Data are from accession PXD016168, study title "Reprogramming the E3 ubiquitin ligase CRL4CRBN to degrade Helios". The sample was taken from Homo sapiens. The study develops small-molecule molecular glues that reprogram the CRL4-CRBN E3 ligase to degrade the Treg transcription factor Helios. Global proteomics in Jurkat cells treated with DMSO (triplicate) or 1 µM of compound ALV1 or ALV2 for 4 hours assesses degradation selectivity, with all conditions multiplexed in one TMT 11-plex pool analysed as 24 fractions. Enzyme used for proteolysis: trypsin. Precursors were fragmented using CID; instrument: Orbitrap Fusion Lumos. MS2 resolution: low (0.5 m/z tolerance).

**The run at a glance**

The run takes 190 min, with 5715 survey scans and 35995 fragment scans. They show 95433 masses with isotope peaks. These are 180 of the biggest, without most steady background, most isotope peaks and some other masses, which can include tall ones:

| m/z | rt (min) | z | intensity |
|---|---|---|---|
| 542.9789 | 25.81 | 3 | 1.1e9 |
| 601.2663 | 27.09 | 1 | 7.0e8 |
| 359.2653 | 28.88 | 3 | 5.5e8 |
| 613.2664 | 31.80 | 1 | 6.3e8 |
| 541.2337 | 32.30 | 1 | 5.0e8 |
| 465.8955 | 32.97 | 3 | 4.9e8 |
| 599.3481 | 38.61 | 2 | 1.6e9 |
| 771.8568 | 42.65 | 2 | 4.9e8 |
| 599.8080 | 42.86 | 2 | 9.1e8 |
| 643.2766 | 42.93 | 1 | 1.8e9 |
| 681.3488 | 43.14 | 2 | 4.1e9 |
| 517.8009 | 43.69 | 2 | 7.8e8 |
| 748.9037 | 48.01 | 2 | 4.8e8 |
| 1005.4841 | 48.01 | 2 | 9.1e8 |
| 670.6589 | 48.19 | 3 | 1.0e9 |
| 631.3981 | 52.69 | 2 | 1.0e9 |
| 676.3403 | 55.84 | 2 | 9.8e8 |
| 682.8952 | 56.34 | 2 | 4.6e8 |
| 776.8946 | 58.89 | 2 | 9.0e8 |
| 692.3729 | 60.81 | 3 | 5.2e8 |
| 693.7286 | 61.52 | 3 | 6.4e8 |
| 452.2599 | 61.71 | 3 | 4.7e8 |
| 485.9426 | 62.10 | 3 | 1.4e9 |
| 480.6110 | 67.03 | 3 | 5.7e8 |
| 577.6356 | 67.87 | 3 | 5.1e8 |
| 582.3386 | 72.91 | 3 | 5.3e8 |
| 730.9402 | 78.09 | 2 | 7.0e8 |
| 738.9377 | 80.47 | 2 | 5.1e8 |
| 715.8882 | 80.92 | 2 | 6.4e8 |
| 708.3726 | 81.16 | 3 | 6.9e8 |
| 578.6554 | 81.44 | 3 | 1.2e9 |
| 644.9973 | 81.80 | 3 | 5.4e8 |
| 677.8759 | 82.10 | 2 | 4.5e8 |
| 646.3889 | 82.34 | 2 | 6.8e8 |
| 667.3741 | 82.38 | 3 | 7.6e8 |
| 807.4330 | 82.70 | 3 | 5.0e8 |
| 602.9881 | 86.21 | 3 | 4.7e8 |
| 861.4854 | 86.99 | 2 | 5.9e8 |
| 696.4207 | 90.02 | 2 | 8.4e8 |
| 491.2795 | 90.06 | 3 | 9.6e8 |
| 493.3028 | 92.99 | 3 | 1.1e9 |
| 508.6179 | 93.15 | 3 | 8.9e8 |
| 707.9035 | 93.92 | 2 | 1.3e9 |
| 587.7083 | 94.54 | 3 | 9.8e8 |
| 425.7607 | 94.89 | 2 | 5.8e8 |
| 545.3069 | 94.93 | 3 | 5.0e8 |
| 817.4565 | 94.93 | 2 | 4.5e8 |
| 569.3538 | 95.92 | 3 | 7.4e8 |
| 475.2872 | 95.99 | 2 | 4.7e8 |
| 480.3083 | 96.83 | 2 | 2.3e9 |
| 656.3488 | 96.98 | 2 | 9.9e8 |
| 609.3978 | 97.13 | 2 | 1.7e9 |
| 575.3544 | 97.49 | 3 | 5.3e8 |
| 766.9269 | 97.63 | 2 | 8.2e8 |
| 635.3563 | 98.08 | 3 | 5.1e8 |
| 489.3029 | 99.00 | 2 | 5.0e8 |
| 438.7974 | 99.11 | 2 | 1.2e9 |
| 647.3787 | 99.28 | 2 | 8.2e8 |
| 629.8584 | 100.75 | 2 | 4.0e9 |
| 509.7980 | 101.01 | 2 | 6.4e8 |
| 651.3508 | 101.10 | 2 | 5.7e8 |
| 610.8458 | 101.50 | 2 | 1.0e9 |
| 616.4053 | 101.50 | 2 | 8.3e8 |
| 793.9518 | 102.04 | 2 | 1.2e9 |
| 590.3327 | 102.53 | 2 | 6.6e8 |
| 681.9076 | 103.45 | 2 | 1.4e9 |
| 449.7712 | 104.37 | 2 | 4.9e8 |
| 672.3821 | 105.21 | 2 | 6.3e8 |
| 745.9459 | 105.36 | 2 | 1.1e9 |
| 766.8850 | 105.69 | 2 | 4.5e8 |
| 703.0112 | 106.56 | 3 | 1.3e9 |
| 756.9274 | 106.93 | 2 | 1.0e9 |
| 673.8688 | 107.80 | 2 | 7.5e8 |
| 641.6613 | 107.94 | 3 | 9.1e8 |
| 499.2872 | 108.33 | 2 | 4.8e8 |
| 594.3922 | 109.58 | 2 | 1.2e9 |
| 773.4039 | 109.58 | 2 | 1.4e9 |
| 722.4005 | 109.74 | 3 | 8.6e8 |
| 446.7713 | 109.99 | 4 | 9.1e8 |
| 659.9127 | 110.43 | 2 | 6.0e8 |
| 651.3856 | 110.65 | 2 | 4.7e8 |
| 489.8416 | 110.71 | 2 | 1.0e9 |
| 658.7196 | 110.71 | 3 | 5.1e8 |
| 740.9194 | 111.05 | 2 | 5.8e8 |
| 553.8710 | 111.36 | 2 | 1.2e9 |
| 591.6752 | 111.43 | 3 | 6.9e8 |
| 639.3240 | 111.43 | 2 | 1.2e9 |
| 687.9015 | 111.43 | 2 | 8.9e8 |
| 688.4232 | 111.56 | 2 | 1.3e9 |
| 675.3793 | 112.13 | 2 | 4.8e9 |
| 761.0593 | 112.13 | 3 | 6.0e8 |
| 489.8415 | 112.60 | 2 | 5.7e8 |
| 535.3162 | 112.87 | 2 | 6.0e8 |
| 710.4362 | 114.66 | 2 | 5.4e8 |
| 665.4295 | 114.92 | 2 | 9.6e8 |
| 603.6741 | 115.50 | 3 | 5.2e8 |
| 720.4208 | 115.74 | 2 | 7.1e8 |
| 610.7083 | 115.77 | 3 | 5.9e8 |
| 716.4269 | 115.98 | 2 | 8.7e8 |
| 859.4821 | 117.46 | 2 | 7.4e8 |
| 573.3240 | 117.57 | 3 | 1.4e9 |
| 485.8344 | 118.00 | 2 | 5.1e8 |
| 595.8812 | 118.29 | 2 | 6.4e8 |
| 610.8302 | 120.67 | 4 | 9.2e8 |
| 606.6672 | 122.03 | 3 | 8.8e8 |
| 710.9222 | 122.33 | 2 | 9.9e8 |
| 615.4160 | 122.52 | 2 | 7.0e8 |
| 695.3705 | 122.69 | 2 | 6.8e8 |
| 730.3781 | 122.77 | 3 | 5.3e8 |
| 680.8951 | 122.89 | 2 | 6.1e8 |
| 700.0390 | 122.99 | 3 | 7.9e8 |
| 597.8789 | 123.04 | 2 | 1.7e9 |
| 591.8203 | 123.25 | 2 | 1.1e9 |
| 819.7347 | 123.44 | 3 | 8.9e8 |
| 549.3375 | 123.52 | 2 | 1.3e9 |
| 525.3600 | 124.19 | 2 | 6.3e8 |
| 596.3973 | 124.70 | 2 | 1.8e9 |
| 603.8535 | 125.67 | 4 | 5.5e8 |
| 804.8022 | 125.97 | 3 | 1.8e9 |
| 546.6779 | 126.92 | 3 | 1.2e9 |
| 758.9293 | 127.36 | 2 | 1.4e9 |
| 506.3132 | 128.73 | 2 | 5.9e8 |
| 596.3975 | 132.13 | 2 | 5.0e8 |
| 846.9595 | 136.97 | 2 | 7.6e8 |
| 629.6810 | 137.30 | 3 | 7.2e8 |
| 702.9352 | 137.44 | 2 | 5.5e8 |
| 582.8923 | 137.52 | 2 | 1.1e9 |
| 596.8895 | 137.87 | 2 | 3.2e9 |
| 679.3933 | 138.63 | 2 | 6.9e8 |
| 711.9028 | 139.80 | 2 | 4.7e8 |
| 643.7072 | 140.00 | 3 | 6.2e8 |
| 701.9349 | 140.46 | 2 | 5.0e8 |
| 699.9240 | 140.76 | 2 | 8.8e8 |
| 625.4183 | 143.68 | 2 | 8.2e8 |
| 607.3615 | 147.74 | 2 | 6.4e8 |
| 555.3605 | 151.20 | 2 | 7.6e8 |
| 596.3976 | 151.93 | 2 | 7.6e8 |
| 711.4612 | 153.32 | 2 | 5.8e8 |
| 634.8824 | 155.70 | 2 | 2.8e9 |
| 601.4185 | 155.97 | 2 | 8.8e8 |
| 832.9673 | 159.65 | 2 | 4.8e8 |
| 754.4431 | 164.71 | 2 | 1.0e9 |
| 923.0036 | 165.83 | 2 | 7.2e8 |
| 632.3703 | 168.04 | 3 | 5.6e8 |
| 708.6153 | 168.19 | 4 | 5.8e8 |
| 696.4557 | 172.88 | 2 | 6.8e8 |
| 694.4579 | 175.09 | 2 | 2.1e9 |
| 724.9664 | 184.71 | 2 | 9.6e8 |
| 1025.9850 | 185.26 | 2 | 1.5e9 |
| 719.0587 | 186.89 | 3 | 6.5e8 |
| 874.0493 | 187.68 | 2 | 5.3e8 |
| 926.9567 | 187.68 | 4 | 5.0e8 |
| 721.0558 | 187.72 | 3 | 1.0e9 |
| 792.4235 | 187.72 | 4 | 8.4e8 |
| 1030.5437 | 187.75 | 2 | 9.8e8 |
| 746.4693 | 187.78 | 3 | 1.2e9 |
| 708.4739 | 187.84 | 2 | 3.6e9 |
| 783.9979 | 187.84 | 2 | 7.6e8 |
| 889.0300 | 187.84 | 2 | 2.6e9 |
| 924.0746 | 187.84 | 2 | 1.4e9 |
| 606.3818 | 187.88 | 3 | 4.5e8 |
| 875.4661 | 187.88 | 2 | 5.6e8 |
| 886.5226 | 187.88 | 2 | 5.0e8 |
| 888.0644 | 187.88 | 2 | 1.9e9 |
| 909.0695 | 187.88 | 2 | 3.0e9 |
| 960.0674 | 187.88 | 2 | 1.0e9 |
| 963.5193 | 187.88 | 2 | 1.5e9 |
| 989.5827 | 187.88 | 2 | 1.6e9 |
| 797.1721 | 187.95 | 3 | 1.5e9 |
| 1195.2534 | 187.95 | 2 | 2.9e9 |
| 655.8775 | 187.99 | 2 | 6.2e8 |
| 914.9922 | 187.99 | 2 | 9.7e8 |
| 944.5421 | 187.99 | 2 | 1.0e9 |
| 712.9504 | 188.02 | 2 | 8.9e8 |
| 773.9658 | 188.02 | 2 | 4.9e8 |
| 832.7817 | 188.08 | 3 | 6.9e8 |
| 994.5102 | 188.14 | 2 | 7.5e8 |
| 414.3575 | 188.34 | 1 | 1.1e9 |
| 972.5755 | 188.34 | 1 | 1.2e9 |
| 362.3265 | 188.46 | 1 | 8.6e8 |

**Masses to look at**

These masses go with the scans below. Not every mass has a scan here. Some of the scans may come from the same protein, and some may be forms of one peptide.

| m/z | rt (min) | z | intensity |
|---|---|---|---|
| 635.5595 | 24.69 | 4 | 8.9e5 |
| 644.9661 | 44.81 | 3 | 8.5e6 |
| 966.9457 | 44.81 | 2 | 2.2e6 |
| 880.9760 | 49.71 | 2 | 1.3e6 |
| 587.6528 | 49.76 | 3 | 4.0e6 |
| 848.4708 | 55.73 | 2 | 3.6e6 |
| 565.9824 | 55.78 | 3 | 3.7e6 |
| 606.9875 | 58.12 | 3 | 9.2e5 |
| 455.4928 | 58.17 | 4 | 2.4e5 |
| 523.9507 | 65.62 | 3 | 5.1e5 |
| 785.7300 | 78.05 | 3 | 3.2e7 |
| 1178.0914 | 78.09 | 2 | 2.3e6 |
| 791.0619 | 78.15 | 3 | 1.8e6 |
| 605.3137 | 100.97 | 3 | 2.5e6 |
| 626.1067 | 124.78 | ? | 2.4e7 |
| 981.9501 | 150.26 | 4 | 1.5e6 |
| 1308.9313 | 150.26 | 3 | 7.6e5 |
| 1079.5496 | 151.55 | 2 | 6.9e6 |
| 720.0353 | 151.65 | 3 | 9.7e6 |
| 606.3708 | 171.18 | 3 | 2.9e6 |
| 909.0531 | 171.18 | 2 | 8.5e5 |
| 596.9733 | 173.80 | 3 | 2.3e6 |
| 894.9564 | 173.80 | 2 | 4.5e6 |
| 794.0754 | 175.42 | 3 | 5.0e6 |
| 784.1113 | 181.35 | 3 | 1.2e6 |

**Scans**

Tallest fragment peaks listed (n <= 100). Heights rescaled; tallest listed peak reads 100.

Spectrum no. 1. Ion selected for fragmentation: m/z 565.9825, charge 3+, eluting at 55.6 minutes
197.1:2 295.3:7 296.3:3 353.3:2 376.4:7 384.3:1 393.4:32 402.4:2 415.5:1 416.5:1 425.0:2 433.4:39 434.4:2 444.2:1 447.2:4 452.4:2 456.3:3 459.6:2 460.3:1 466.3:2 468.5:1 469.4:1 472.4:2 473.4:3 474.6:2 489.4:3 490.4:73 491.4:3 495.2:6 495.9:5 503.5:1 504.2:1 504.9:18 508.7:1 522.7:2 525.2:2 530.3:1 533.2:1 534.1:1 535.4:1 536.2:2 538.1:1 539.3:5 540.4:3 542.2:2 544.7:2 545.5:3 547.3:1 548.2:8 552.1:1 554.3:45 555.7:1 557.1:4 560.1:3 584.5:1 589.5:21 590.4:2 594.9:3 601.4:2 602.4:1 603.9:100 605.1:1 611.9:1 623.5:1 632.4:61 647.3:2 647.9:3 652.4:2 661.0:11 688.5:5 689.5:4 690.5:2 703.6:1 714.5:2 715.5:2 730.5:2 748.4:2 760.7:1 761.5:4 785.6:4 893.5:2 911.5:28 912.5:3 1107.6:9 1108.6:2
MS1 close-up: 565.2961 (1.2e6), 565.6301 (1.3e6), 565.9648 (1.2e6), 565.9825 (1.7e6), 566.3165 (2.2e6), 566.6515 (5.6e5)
Best match: [TMT6plex]-QSTDSYPVVGGK[TMT6plex], 99%
Peak identities: y1 376.4, y2 433.4, y3 490.4, y4 589.5, y4++ 295.3, y5 688.5, y6 785.6, y6++ 393.4, b5 748.4, b6 911.5, b6++ 456.3, b7++ 504.9, b8 1107.6, b8++ 554.3, b9++ 603.9, b10++ 632.4, y3-NH3 473.4, b7-H2O++ 495.9, b9-H2O++ 594.9, b11++ or y11-H2O++ 661.0, y2 M+1 434.4, y3 M+1 491.4, y4 M+1 590.4, b6 M+1 912.5, b8 M+1 1108.6

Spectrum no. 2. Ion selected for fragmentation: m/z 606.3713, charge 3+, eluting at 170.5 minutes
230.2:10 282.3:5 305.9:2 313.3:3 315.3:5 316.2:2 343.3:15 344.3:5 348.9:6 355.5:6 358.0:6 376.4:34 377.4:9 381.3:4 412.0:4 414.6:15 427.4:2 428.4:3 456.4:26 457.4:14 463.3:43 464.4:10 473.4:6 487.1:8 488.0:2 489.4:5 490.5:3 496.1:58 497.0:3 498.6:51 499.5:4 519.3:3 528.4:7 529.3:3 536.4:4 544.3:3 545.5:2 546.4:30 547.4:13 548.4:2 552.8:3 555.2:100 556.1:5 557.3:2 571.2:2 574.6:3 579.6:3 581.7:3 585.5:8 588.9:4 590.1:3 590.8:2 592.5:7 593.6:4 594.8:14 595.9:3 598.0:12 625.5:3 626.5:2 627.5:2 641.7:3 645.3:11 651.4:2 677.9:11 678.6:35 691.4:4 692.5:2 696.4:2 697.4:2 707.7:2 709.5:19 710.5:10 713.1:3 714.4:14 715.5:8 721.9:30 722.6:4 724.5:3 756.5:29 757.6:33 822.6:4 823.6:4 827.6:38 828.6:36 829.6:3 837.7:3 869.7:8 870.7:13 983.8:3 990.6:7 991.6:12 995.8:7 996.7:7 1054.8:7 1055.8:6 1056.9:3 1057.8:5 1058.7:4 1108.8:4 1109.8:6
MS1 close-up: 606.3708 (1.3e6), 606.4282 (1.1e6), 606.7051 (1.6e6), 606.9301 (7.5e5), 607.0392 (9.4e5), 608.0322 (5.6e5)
Best match: [TMT6plex]-ALAASALPALVM[Oxidation]SK[TMT6plex], 99%
Peak identities: y1 376.4, y2 463.3, y4 709.5, y5 822.6, y7 990.6, y7++ 496.1, b6 714.4, b7 827.6, b7++ 414.6, b9 995.8, b9++ 498.6, b10 1108.8, b10++ 555.2, b12++ 677.9, b13++ 721.9, y4-H2O 691.4, y7-H2O++ 487.1, b5-H2O 625.5, y1 M+1 377.4, y2 M+1 464.4, y4 M+1 710.5, b6 M+1 715.5

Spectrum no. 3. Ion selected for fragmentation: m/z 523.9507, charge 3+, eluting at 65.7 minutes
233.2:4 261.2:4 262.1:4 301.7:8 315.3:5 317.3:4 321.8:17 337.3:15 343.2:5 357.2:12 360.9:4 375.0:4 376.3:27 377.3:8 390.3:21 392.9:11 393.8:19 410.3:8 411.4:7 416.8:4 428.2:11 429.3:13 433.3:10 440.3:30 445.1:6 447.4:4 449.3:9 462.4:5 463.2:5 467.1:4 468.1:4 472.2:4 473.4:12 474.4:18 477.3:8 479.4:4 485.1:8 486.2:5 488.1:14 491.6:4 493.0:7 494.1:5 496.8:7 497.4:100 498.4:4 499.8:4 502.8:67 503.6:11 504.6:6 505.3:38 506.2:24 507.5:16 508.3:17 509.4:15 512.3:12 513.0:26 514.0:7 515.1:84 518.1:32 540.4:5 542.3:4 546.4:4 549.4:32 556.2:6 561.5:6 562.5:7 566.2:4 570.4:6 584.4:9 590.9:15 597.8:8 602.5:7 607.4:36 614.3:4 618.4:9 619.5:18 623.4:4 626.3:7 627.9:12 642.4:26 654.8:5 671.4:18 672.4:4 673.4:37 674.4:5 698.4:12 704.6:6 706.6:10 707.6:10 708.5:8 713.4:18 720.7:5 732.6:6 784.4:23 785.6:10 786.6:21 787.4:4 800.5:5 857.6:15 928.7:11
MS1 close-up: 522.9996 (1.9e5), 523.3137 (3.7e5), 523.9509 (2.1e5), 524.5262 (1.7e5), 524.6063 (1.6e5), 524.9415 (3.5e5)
Best match: [TMT6plex]-MLQALAAHDAGSR, 99%
Peak identities: y4 390.3, y5 505.3, y6 642.4, y6++ 321.8, y7 713.4, y7++ 357.2, y8 784.4, y8++ 392.9, y9++ 449.3, y10++ 485.1, b2 474.4, b3 602.5, b4 673.4, b5 786.6, b6 857.6, b6++ 429.3, b7 928.7, b9++ 590.9, b12++ 698.4, y9-H2O++ 440.3, b3-H2O 584.4, precursor-H2O+++ 518.1, b4 M+1 674.4, y8 M+1 785.6

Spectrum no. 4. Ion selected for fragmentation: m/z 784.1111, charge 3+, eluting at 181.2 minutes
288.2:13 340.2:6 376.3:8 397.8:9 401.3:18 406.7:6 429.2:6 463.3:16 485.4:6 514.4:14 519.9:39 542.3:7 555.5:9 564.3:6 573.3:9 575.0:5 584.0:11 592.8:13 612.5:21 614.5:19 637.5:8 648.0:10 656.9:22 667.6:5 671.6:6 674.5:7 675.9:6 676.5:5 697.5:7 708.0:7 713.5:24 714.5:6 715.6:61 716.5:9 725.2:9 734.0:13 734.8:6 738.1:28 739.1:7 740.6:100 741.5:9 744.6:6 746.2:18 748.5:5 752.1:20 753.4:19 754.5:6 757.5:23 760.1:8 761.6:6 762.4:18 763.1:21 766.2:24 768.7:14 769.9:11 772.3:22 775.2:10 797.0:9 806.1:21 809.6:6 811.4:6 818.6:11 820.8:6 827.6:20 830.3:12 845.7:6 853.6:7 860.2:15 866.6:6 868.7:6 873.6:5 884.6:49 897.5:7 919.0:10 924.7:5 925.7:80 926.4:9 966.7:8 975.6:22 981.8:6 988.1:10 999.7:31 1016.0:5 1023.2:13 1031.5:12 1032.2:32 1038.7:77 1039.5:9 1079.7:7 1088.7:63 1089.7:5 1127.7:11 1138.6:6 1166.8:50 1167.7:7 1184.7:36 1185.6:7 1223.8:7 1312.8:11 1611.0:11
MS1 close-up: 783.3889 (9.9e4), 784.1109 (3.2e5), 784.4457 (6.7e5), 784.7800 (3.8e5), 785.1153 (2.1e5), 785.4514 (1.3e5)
Best match: [TMT6plex]-AALETPIIQGQDGSPELLIR, 99%
Peak identities: y2 288.2, y3 401.3, y4 514.4, y6 740.6, y7 827.6, y8 884.6, y9 999.7, y10 1127.7, y10++ 564.3, y11 1184.7, y11++ 592.8, y12 1312.8, y12++ 656.9, y13++ 713.5, y15++ 818.6, b3 485.4, b4 614.5, b5 715.6, b7 925.7, b7++ 463.3, b8 1038.7, b8++ 519.9, b9 1166.8, b10 1223.8, b10++ 612.5, b11++ 676.5, b12++ 734.0, b13++ 762.4, b14 1611.0, b14++ 806.1, b16++ 919.0, b17++ 975.6, b18++ 1032.2, b19++ 1088.7, y8-H2O 866.6, y10-H2O++ 555.5, y12-H2O++ 648.0, y16-H2O++ 860.2, y17-H2O++ 924.7, b5-H2O 697.5, b11-H2O++ 667.6, b12-H2O++ 725.2, b15-H2O++ 845.7, b17-H2O++ 966.7, b18-H2O++ 1023.2, b19-H2O++ 1079.7, y11-H2O++ or b9++ 584.0, b5 M+1 716.5, y6 M+1 741.5, y11 M+1 1185.6

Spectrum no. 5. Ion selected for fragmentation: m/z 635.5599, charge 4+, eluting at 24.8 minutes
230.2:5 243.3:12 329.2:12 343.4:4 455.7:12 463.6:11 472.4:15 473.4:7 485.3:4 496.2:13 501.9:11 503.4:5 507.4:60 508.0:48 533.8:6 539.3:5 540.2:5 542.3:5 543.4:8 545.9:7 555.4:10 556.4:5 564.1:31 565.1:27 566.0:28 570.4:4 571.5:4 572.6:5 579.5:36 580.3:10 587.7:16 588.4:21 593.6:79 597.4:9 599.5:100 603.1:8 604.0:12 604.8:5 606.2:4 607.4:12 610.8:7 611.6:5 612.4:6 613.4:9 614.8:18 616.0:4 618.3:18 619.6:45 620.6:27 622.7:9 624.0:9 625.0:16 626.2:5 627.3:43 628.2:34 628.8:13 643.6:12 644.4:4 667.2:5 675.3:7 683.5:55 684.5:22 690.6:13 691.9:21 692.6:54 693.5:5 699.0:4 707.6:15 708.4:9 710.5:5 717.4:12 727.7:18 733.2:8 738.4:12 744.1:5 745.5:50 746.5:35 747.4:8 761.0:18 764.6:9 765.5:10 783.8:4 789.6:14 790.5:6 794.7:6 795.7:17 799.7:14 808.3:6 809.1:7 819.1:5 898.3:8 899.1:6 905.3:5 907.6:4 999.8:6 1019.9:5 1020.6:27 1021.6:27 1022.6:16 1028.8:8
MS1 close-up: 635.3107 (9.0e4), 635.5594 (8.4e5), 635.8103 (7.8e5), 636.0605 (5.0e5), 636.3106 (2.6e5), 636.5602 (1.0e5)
Best match: [TMT6plex]-LEASDC[Carbamidomethyl]DHQQNSPTLERPGR, 99%
Peak identities: y3 329.2, y4 485.3, y6 727.7, y8++ 463.6, y10++ 564.1, b1 343.4, b2 472.4, b3 543.4, b5 745.5, b7 1020.6, b8++ 579.5, b9++ 643.6, b10++ 707.6, b11++ 764.6, y5-NH3 597.4

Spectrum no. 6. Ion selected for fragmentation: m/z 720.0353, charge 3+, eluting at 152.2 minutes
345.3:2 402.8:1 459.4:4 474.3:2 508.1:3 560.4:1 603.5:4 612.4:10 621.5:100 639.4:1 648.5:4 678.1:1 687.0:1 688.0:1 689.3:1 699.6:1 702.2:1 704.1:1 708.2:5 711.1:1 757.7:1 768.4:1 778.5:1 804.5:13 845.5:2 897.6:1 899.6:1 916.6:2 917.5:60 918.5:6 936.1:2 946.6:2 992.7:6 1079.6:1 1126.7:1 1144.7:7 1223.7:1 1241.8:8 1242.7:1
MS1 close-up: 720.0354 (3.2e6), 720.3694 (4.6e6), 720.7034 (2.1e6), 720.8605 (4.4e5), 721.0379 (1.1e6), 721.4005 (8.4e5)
Best match: [TMT6plex]-C[Carbamidomethyl]LGEDLPPTTELEEGLR, 99%
Peak identities: y3 345.3, y4 474.3, y5 603.5, y8 946.6, y10 1144.7, y11 1241.8, y11++ 621.5, b5 804.5, b6 917.5, b6++ 459.4, b7++ 508.1, b15++ 936.1, b16++ 992.7, y11-H2O++ 612.4, b10-H2O++ 648.5, b6 M+1 918.5, y11 M+1 1242.7

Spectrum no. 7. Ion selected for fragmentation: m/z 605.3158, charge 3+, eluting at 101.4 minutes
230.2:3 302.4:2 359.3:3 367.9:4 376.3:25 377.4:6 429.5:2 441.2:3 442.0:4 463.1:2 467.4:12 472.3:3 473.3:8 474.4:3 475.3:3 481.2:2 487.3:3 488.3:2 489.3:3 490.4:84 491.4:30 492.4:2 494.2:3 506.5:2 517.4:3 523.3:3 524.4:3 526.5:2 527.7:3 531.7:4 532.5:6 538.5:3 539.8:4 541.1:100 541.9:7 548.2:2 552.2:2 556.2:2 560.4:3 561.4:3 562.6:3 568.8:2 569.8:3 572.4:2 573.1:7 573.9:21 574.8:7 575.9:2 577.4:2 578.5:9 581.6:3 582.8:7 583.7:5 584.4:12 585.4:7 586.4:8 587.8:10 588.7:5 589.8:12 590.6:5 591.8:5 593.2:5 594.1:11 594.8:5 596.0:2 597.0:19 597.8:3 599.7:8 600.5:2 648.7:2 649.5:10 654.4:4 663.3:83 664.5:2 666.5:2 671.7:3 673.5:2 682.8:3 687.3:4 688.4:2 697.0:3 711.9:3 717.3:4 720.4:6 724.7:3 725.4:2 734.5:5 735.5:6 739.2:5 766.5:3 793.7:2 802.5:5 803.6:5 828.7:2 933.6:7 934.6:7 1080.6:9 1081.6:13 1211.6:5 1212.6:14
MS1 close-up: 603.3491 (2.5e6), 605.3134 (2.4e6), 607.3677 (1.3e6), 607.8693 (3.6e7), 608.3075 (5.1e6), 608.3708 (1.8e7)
Best match: [TMT6plex]-EQLSDMM[Oxidation]MINK[TMT6plex], 95%
Peak identities: y1 376.3, y2 490.4, y4 734.5, b2 487.3, b4 687.3, b5 802.5, b6 933.6, b6++ 467.4, b7 1080.6, b7++ 541.1, b8 1211.6, b9++ 663.3, y2-NH3 473.3, y1 M+1 377.4, y2-NH3 M+1 474.4, y2 M+1 491.4, b4 M+1 688.4

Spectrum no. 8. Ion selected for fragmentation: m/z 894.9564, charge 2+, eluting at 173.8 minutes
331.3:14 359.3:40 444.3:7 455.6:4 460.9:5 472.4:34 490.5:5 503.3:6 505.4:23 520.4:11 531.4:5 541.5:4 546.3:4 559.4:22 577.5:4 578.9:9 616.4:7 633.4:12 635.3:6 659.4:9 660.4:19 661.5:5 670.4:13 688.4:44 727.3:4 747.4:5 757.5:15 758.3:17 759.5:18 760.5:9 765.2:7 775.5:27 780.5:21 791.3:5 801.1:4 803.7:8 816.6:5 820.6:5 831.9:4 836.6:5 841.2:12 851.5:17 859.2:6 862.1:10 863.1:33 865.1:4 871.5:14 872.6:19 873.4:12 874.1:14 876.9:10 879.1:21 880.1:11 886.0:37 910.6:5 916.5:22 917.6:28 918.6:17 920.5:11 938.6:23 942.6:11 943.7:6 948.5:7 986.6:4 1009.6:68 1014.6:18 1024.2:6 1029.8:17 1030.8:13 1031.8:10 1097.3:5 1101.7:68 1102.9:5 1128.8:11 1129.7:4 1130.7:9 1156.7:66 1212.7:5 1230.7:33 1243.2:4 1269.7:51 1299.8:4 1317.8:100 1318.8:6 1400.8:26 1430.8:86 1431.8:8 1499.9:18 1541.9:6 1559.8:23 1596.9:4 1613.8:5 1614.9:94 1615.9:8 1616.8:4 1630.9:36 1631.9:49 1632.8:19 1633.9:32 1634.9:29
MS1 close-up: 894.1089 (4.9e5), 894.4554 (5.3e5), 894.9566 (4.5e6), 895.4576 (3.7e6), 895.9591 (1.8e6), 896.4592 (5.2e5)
Best match: [TMT6plex]-ELSESYAFLMVDR, 99%
Peak identities: y4 520.4, y5 633.4, y6 780.5, y7 851.5, y8 1014.6, y9 1101.7, y10 1230.7, y11 1317.8, y11++ 659.4, y12 1430.8, b1 359.3, b2 472.4, b3 559.4, b4 688.4, b5 775.5, b6 938.6, b7 1009.6, b8 1156.7, b9 1269.7, b10 1400.8, b11 1499.9, b12 1614.9, y4-NH3 503.3, y5-NH3 616.4, y10-H2O 1212.7, y11-H2O 1299.8, b3-H2O 541.5, b5-H2O 757.5, b6-H2O 920.5, b12-H2O 1596.9, a1 331.3, a2 444.3, a3 531.4, a4 660.4, a5 747.4, a6 910.6, precursor-H2O++ 886.0, y9 M+1 1102.9, y11 M+1 1318.8, y12 M+1 1431.8, b12 M+1 1615.9

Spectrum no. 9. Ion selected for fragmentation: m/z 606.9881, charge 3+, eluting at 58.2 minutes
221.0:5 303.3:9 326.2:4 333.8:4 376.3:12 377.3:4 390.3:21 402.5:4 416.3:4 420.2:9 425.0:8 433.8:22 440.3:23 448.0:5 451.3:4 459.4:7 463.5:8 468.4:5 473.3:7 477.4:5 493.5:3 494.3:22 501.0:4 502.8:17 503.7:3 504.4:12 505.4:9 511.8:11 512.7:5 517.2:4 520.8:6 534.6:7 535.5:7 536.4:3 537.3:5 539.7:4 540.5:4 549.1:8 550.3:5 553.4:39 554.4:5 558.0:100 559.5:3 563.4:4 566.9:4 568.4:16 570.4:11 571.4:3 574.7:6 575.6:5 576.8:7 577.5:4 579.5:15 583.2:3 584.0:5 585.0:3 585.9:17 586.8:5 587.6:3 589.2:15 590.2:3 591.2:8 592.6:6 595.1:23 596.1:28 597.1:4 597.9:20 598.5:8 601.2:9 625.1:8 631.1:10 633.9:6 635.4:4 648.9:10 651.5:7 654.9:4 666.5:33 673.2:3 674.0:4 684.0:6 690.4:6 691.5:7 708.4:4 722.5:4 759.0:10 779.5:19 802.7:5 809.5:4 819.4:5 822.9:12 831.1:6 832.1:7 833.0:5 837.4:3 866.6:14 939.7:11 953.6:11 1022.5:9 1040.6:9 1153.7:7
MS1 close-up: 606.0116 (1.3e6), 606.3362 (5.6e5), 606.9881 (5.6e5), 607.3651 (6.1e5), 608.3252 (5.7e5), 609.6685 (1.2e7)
Best match: [TMT6plex]-C[Carbamidomethyl]FNQSSSLIIHQR, 99%
Peak identities: y2 303.3, y3 440.3, y4 553.4, y5 666.5, y7 866.6, y8 953.6, b2 537.3, b3 651.5, b8 1153.7, b10++ 690.4, b11++ 759.0, b12++ 822.9, b7-H2O 1022.5, b8-H2O++ 568.4, b9-H2O++ 625.1, b1 or y6++ 390.3, y7++ or b5++ 433.8, b7-H2O++ or y9-H2O++ 511.8, b4 or y6 779.5, b7 or y9 1040.6, precursor-H2O+++ 601.2, y4 M+1 554.4

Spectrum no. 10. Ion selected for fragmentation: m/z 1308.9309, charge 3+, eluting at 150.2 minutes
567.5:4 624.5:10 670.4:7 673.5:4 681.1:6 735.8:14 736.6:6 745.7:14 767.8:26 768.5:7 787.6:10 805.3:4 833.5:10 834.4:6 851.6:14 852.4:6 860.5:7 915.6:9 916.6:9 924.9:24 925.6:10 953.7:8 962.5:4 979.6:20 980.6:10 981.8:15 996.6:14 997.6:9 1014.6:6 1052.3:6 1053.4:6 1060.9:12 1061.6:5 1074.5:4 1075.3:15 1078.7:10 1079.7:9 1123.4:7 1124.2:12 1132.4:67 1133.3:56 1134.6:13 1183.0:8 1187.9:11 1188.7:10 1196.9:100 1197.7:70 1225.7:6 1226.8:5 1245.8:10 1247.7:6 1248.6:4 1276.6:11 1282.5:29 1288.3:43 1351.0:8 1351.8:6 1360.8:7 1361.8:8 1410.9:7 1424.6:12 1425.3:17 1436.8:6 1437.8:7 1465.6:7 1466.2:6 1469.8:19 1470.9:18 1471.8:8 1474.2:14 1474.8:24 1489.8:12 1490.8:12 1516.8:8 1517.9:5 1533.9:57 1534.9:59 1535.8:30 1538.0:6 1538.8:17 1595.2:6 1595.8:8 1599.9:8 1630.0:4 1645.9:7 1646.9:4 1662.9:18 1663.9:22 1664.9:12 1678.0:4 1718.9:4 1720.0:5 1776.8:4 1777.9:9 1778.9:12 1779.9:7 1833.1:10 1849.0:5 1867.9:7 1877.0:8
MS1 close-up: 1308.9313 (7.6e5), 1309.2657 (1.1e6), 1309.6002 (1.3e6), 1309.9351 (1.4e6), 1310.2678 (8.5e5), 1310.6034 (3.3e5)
Best match: [TMT6plex]-GGYYYYHNLETQEGGWDEPPNFVQNSM[Oxidation]QLSR, 99%
Peak identities: y7 851.6, y8 979.6, y9 1078.7, y10 1225.7, y12 1436.8, y13 1533.9, y13++ 767.8, y14 1662.9, y15 1777.9, b4 670.4, b5 833.5, b6 996.6, b7++ 567.5, b8 1247.7, b8++ 624.5, b9 1360.8, b9++ 681.1, b10 1489.8, b10++ 745.7, b12 1718.9, b15++ 981.8, b16++ 1074.5, b17++ 1132.4, b18++ 1196.9, b22++ 1424.6, b23++ 1474.2, y9-NH3 1061.6, y14-NH3 1645.9, a14 1877.0, b5 M+1 834.4, y7 M+1 852.4, y8 M+1 980.6, b6 M+1 997.6, y10 M+1 1226.8, b8 M+1 1248.6, y12 M+1 1437.8, b10 M+1 1490.8, y13 M+1 1534.9, y14-NH3 M+1 1646.9, y14 M+1 1663.9, b12 M+1 1720.0

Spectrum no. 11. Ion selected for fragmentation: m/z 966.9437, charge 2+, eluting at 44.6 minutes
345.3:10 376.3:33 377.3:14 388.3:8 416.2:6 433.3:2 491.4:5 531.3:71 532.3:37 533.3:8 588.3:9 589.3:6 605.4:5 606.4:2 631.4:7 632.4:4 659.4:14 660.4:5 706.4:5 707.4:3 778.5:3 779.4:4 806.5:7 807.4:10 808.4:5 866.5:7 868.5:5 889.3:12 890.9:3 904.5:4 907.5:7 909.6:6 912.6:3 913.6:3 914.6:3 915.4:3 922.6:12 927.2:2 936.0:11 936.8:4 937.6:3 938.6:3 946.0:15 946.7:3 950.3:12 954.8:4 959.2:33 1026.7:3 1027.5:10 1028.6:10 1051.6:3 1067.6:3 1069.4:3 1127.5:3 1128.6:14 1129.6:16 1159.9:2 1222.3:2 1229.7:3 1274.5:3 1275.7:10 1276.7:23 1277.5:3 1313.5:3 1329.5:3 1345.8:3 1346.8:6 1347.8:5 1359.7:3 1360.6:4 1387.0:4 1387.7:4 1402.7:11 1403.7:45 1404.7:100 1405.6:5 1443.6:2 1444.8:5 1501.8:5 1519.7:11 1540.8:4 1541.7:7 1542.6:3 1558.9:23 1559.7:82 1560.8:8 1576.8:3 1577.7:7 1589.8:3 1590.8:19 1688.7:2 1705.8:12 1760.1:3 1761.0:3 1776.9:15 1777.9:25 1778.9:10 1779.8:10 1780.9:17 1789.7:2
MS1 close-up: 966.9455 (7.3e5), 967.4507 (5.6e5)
Best match: [TMT6plex]-DADGAFTC[Carbamidomethyl]C[Carbamidomethyl]TNDK[TMT6plex], 99%
Peak identities: y1 376.3, y2 491.4, y3 605.4, y4 706.4, y5 866.5, y7 1127.5, y8 1274.5, y9 1345.8, y10 1402.7, b1 345.3, b2 416.2, b3 531.3, b4 588.3, b5 659.4, b6 806.5, b7 907.5, b8 1067.6, b12-NH3 1540.8, a2 388.3, a5 631.4, a6 778.5, y3 M+1 606.4, b5 M+1 660.4, y4 M+1 707.4

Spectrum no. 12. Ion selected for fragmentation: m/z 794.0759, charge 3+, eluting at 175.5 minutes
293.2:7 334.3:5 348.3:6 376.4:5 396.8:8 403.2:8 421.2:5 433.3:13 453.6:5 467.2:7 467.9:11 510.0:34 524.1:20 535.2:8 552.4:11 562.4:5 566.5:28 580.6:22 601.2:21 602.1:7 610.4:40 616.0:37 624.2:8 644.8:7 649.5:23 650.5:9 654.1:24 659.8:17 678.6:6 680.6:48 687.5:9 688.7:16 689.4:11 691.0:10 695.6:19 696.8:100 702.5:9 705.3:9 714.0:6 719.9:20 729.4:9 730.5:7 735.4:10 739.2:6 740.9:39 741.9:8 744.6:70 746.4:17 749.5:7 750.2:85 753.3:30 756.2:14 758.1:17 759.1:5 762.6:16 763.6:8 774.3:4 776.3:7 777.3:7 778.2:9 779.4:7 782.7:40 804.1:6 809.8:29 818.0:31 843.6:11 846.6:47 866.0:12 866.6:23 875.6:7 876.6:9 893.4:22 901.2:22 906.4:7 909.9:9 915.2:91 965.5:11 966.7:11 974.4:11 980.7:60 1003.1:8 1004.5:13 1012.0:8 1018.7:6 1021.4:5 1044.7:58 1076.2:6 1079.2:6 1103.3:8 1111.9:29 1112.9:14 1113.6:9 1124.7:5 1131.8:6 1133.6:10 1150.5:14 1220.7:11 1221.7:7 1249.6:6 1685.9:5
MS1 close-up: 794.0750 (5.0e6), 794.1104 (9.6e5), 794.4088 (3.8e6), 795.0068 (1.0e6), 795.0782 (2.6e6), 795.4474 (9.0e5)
Best match: [TMT6plex]-RVPLPPELVEQFGHMQC[Carbamidomethyl]N, 99%
Peak identities: y2 293.2, y3 421.2, y4 552.4, y5 689.4, y7 893.4, y8 1021.4, y9 1150.5, y10 1249.6, y14 1685.9, y14++ 843.6, b4 695.6, b4++ 348.3, b5++ 396.8, b7 1018.7, b7++ 510.0, b8 1131.8, b8++ 566.5, b9++ 616.0, b10++ 680.6, b11++ 744.6, b12++ 818.0, b13++ 846.6, b14++ 915.2, b14+++ 610.4, b15++ 980.7, b16++ 1044.7, b16+++ 696.8, b17++ 1124.7, b17+++ 750.2, y3-H2O 403.2, y4-NH3 535.2, b2-H2O 467.2, b4-NH3 678.6, b8-H2O 1113.6, y6 or y12++ 746.4

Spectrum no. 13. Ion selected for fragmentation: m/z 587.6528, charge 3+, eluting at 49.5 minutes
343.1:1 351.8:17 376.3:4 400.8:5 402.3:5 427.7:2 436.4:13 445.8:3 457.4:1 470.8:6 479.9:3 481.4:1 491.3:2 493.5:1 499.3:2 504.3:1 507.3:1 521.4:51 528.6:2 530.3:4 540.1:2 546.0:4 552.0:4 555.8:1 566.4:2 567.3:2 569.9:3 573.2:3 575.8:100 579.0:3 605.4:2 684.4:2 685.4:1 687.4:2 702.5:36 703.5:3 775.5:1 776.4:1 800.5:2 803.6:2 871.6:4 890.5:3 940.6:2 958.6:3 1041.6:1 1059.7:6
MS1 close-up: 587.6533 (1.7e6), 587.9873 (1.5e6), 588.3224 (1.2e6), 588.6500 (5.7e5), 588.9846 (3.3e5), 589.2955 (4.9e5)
Best match: [TMT6plex]-GAAEELASTPNDK[TMT6plex], 99%
Peak identities: y1 376.3, y4 702.5, y4++ 351.8, y5++ 402.3, y6 890.5, y6++ 445.8, b5 687.4, b6 800.5, b6++ 400.8, b7 871.6, b7++ 436.4, b8 958.6, b8++ 479.9, b9 1059.7, b10++ 579.0, b8-H2O 940.6, b8-H2O++ 470.8, b9-H2O++ 521.4, b10-H2O++ 569.9, y4 M+1 703.5

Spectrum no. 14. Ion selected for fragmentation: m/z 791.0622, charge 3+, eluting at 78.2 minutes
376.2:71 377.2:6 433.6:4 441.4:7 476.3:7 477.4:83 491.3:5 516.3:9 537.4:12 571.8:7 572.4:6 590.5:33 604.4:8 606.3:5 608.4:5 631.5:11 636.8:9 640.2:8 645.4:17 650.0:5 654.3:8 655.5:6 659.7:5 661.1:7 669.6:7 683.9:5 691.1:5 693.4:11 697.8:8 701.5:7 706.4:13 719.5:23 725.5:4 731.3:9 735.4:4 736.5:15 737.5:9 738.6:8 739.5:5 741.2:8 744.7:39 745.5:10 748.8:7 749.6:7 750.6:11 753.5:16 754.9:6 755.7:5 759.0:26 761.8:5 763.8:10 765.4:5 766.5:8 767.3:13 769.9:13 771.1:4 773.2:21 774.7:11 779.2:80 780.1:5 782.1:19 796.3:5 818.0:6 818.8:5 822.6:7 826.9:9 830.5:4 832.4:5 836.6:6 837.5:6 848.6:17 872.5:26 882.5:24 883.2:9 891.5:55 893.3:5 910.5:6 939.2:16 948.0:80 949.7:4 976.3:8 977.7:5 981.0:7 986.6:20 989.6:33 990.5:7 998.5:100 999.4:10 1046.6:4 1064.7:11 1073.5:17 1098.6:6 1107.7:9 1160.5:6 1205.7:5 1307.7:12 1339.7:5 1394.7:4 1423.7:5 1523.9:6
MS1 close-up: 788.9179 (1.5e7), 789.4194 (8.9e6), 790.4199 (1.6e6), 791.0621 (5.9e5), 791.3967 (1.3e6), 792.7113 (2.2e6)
Best match: [TMT6plex]-NATDLQNSSM[Oxidation]SEEELTK[TMT6plex], 99%
Peak identities: y1 376.2, y2 477.4, y3 590.5, y4 719.5, y5 848.6, y6 977.7, y7 1064.7, y8++ 606.3, y9++ 650.0, y10++ 693.4, y11++ 750.6, b3 516.3, b4 631.5, b5 744.7, b6 872.5, b7 986.6, b8 1073.5, b8++ 537.4, b10 1307.7, b11 1394.7, b11++ 697.8, b13++ 826.9, b14++ 891.5, b15++ 948.0, b16++ 998.5, y4-H2O 701.5, y7-H2O 1046.6, b10-H2O++ 645.4, b12-H2O++ 753.5, b13-H2O++ 818.0, b14-H2O++ 882.5, b15-H2O++ 939.2, b16-H2O++ 989.6, y1 M+1 377.2, b5 M+1 745.5

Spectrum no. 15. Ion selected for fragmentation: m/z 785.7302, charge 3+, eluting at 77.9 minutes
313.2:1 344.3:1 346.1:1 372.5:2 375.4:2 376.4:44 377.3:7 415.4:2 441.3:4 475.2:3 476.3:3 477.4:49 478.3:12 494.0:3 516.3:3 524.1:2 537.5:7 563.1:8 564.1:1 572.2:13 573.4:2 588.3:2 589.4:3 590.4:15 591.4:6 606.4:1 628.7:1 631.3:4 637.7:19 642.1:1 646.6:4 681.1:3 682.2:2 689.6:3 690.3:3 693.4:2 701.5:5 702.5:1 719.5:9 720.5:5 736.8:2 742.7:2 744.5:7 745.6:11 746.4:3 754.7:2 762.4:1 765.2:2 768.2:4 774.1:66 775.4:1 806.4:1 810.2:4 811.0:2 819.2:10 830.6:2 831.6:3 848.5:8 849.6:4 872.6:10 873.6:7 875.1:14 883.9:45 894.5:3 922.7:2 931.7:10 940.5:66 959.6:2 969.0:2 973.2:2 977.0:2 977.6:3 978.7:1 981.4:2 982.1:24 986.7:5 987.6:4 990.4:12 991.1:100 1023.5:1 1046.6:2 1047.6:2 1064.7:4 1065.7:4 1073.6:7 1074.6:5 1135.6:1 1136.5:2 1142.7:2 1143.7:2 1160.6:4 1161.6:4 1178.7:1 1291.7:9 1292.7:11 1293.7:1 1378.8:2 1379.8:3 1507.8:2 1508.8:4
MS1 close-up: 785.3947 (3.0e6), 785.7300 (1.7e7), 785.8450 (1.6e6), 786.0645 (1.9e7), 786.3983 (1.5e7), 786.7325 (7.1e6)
Relative to scan 14, this peptide measures about 16.00 Da lighter. Recurring here: that scan's b8++, y1, y2, y3, y4, y5, y6 and y7. Moved by the same mass, divided by the ion's charge: scan 14's b10 to 1291.7, b11 to 1378.8, b13++ to 819.2, b16++ to 990.4.
Best match: [TMT6plex]-NATDLQNSSMSEEELTK[TMT6plex], 99%
Peak identities: y1 376.4, y2 477.4, y3 590.4, y4 719.5, y5 848.5, y6 977.6, y7 1064.7, b3 516.3, b4 631.3, b5 744.5, b6 872.6, b7 986.7, b8 1073.6, b8++ 537.5, b9 1160.6, b10 1291.7, b11 1378.8, b12 1507.8, b13++ 819.2, b16++ 990.4, y4-H2O 701.5, y5-NH3 831.6, y6-H2O 959.6, y7-H2O 1046.6, y7-NH3 1047.6, b10-H2O++ 637.7, b12-H2O++ 745.6, y1 M+1 377.3, y2 M+1 478.3, y3 M+1 591.4, y4-H2O M+1 702.5, y4 M+1 720.5, y5 M+1 849.6, b6 M+1 873.6, y6 M+1 978.7, b8 M+1 1074.6, b9 M+1 1161.6

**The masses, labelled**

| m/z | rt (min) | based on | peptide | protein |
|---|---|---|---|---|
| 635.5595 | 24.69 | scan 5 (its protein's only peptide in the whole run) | [TMT6plex]-LEASDC[Carbamidomethyl]DHQQNSPTLERPGR | NMNAT1 (rests on one peptide) |
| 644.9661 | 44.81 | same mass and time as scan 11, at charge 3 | [TMT6plex]-DADGAFTC[Carbamidomethyl]C[Carbamidomethyl]TNDK[TMT6plex] | FAM117A |
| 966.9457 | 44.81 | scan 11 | [TMT6plex]-DADGAFTC[Carbamidomethyl]C[Carbamidomethyl]TNDK[TMT6plex] | FAM117A |
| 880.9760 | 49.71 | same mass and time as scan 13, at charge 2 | [TMT6plex]-GAAEELASTPNDK[TMT6plex] | FAM117A |
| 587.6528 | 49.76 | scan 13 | [TMT6plex]-GAAEELASTPNDK[TMT6plex] | FAM117A |
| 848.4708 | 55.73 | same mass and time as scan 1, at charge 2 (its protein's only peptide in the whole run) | [TMT6plex]-QSTDSYPVVGGK[TMT6plex] | NFATC1 (rests on one peptide) |
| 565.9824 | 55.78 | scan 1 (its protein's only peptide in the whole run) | [TMT6plex]-QSTDSYPVVGGK[TMT6plex] | NFATC1 (rests on one peptide) |
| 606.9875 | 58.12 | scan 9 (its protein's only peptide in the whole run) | [TMT6plex]-C[Carbamidomethyl]FNQSSSLIIHQR | ZSCAN20 (or a close relative) (rests on one peptide) |
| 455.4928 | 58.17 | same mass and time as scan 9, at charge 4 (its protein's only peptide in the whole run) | [TMT6plex]-C[Carbamidomethyl]FNQSSSLIIHQR | ZSCAN20 (or a close relative) (rests on one peptide) |
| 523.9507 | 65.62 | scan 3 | [TMT6plex]-MLQALAAHDAGSR | CUL9 |
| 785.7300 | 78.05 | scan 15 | [TMT6plex]-NATDLQNSSMSEEELTK[TMT6plex] | PEX19 |
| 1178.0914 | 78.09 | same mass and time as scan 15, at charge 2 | [TMT6plex]-NATDLQNSSMSEEELTK[TMT6plex] | PEX19 |
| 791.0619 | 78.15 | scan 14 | [TMT6plex]-NATDLQNSSM[Oxidation]SEEELTK[TMT6plex] | PEX19 |
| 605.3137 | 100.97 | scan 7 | [TMT6plex]-EQLSDMM[Oxidation]MINK[TMT6plex] | IQGAP1 |
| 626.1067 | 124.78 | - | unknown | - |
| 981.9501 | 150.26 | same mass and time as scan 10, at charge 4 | [TMT6plex]-GGYYYYHNLETQEGGWDEPPNFVQNSM[Oxidation]QLSR | IQGAP1 |
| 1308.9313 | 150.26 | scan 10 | [TMT6plex]-GGYYYYHNLETQEGGWDEPPNFVQNSM[Oxidation]QLSR | IQGAP1 |
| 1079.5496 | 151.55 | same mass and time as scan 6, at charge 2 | [TMT6plex]-C[Carbamidomethyl]LGEDLPPTTELEEGLR | IQGAP1 |
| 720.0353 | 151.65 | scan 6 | [TMT6plex]-C[Carbamidomethyl]LGEDLPPTTELEEGLR | IQGAP1 |
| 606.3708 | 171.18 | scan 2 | [TMT6plex]-ALAASALPALVM[Oxidation]SK[TMT6plex] | RPL4 |
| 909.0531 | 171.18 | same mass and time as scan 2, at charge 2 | [TMT6plex]-ALAASALPALVM[Oxidation]SK[TMT6plex] | RPL4 |
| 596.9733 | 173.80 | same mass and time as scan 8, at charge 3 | [TMT6plex]-ELSESYAFLMVDR | TASOR |
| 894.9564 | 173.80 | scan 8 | [TMT6plex]-ELSESYAFLMVDR | TASOR |
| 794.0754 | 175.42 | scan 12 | [TMT6plex]-RVPLPPELVEQFGHMQC[Carbamidomethyl]N | NUP155 |
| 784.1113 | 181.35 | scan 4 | [TMT6plex]-AALETPIIQGQDGSPELLIR | CUL9 |

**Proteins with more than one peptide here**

- Scans 3 and 4: 2 peptides of Cullin-9 (CUL9, Q8IWT3). These scans cover residues 189-201 and 934-953 of its 2517 residues.
- Scans 6, 7 and 10: 3 peptides of Ras GTPase-activating-like protein IQGAP1 (IQGAP1, P46940). These scans cover residues 57-73, 692-722 and 943-953 of its 1657 residues.
- Scans 11 and 13: 2 peptides of Protein FAM117A (FAM117A, Q9C073). These scans cover residues 107-119 and 291-303 of its 453 residues.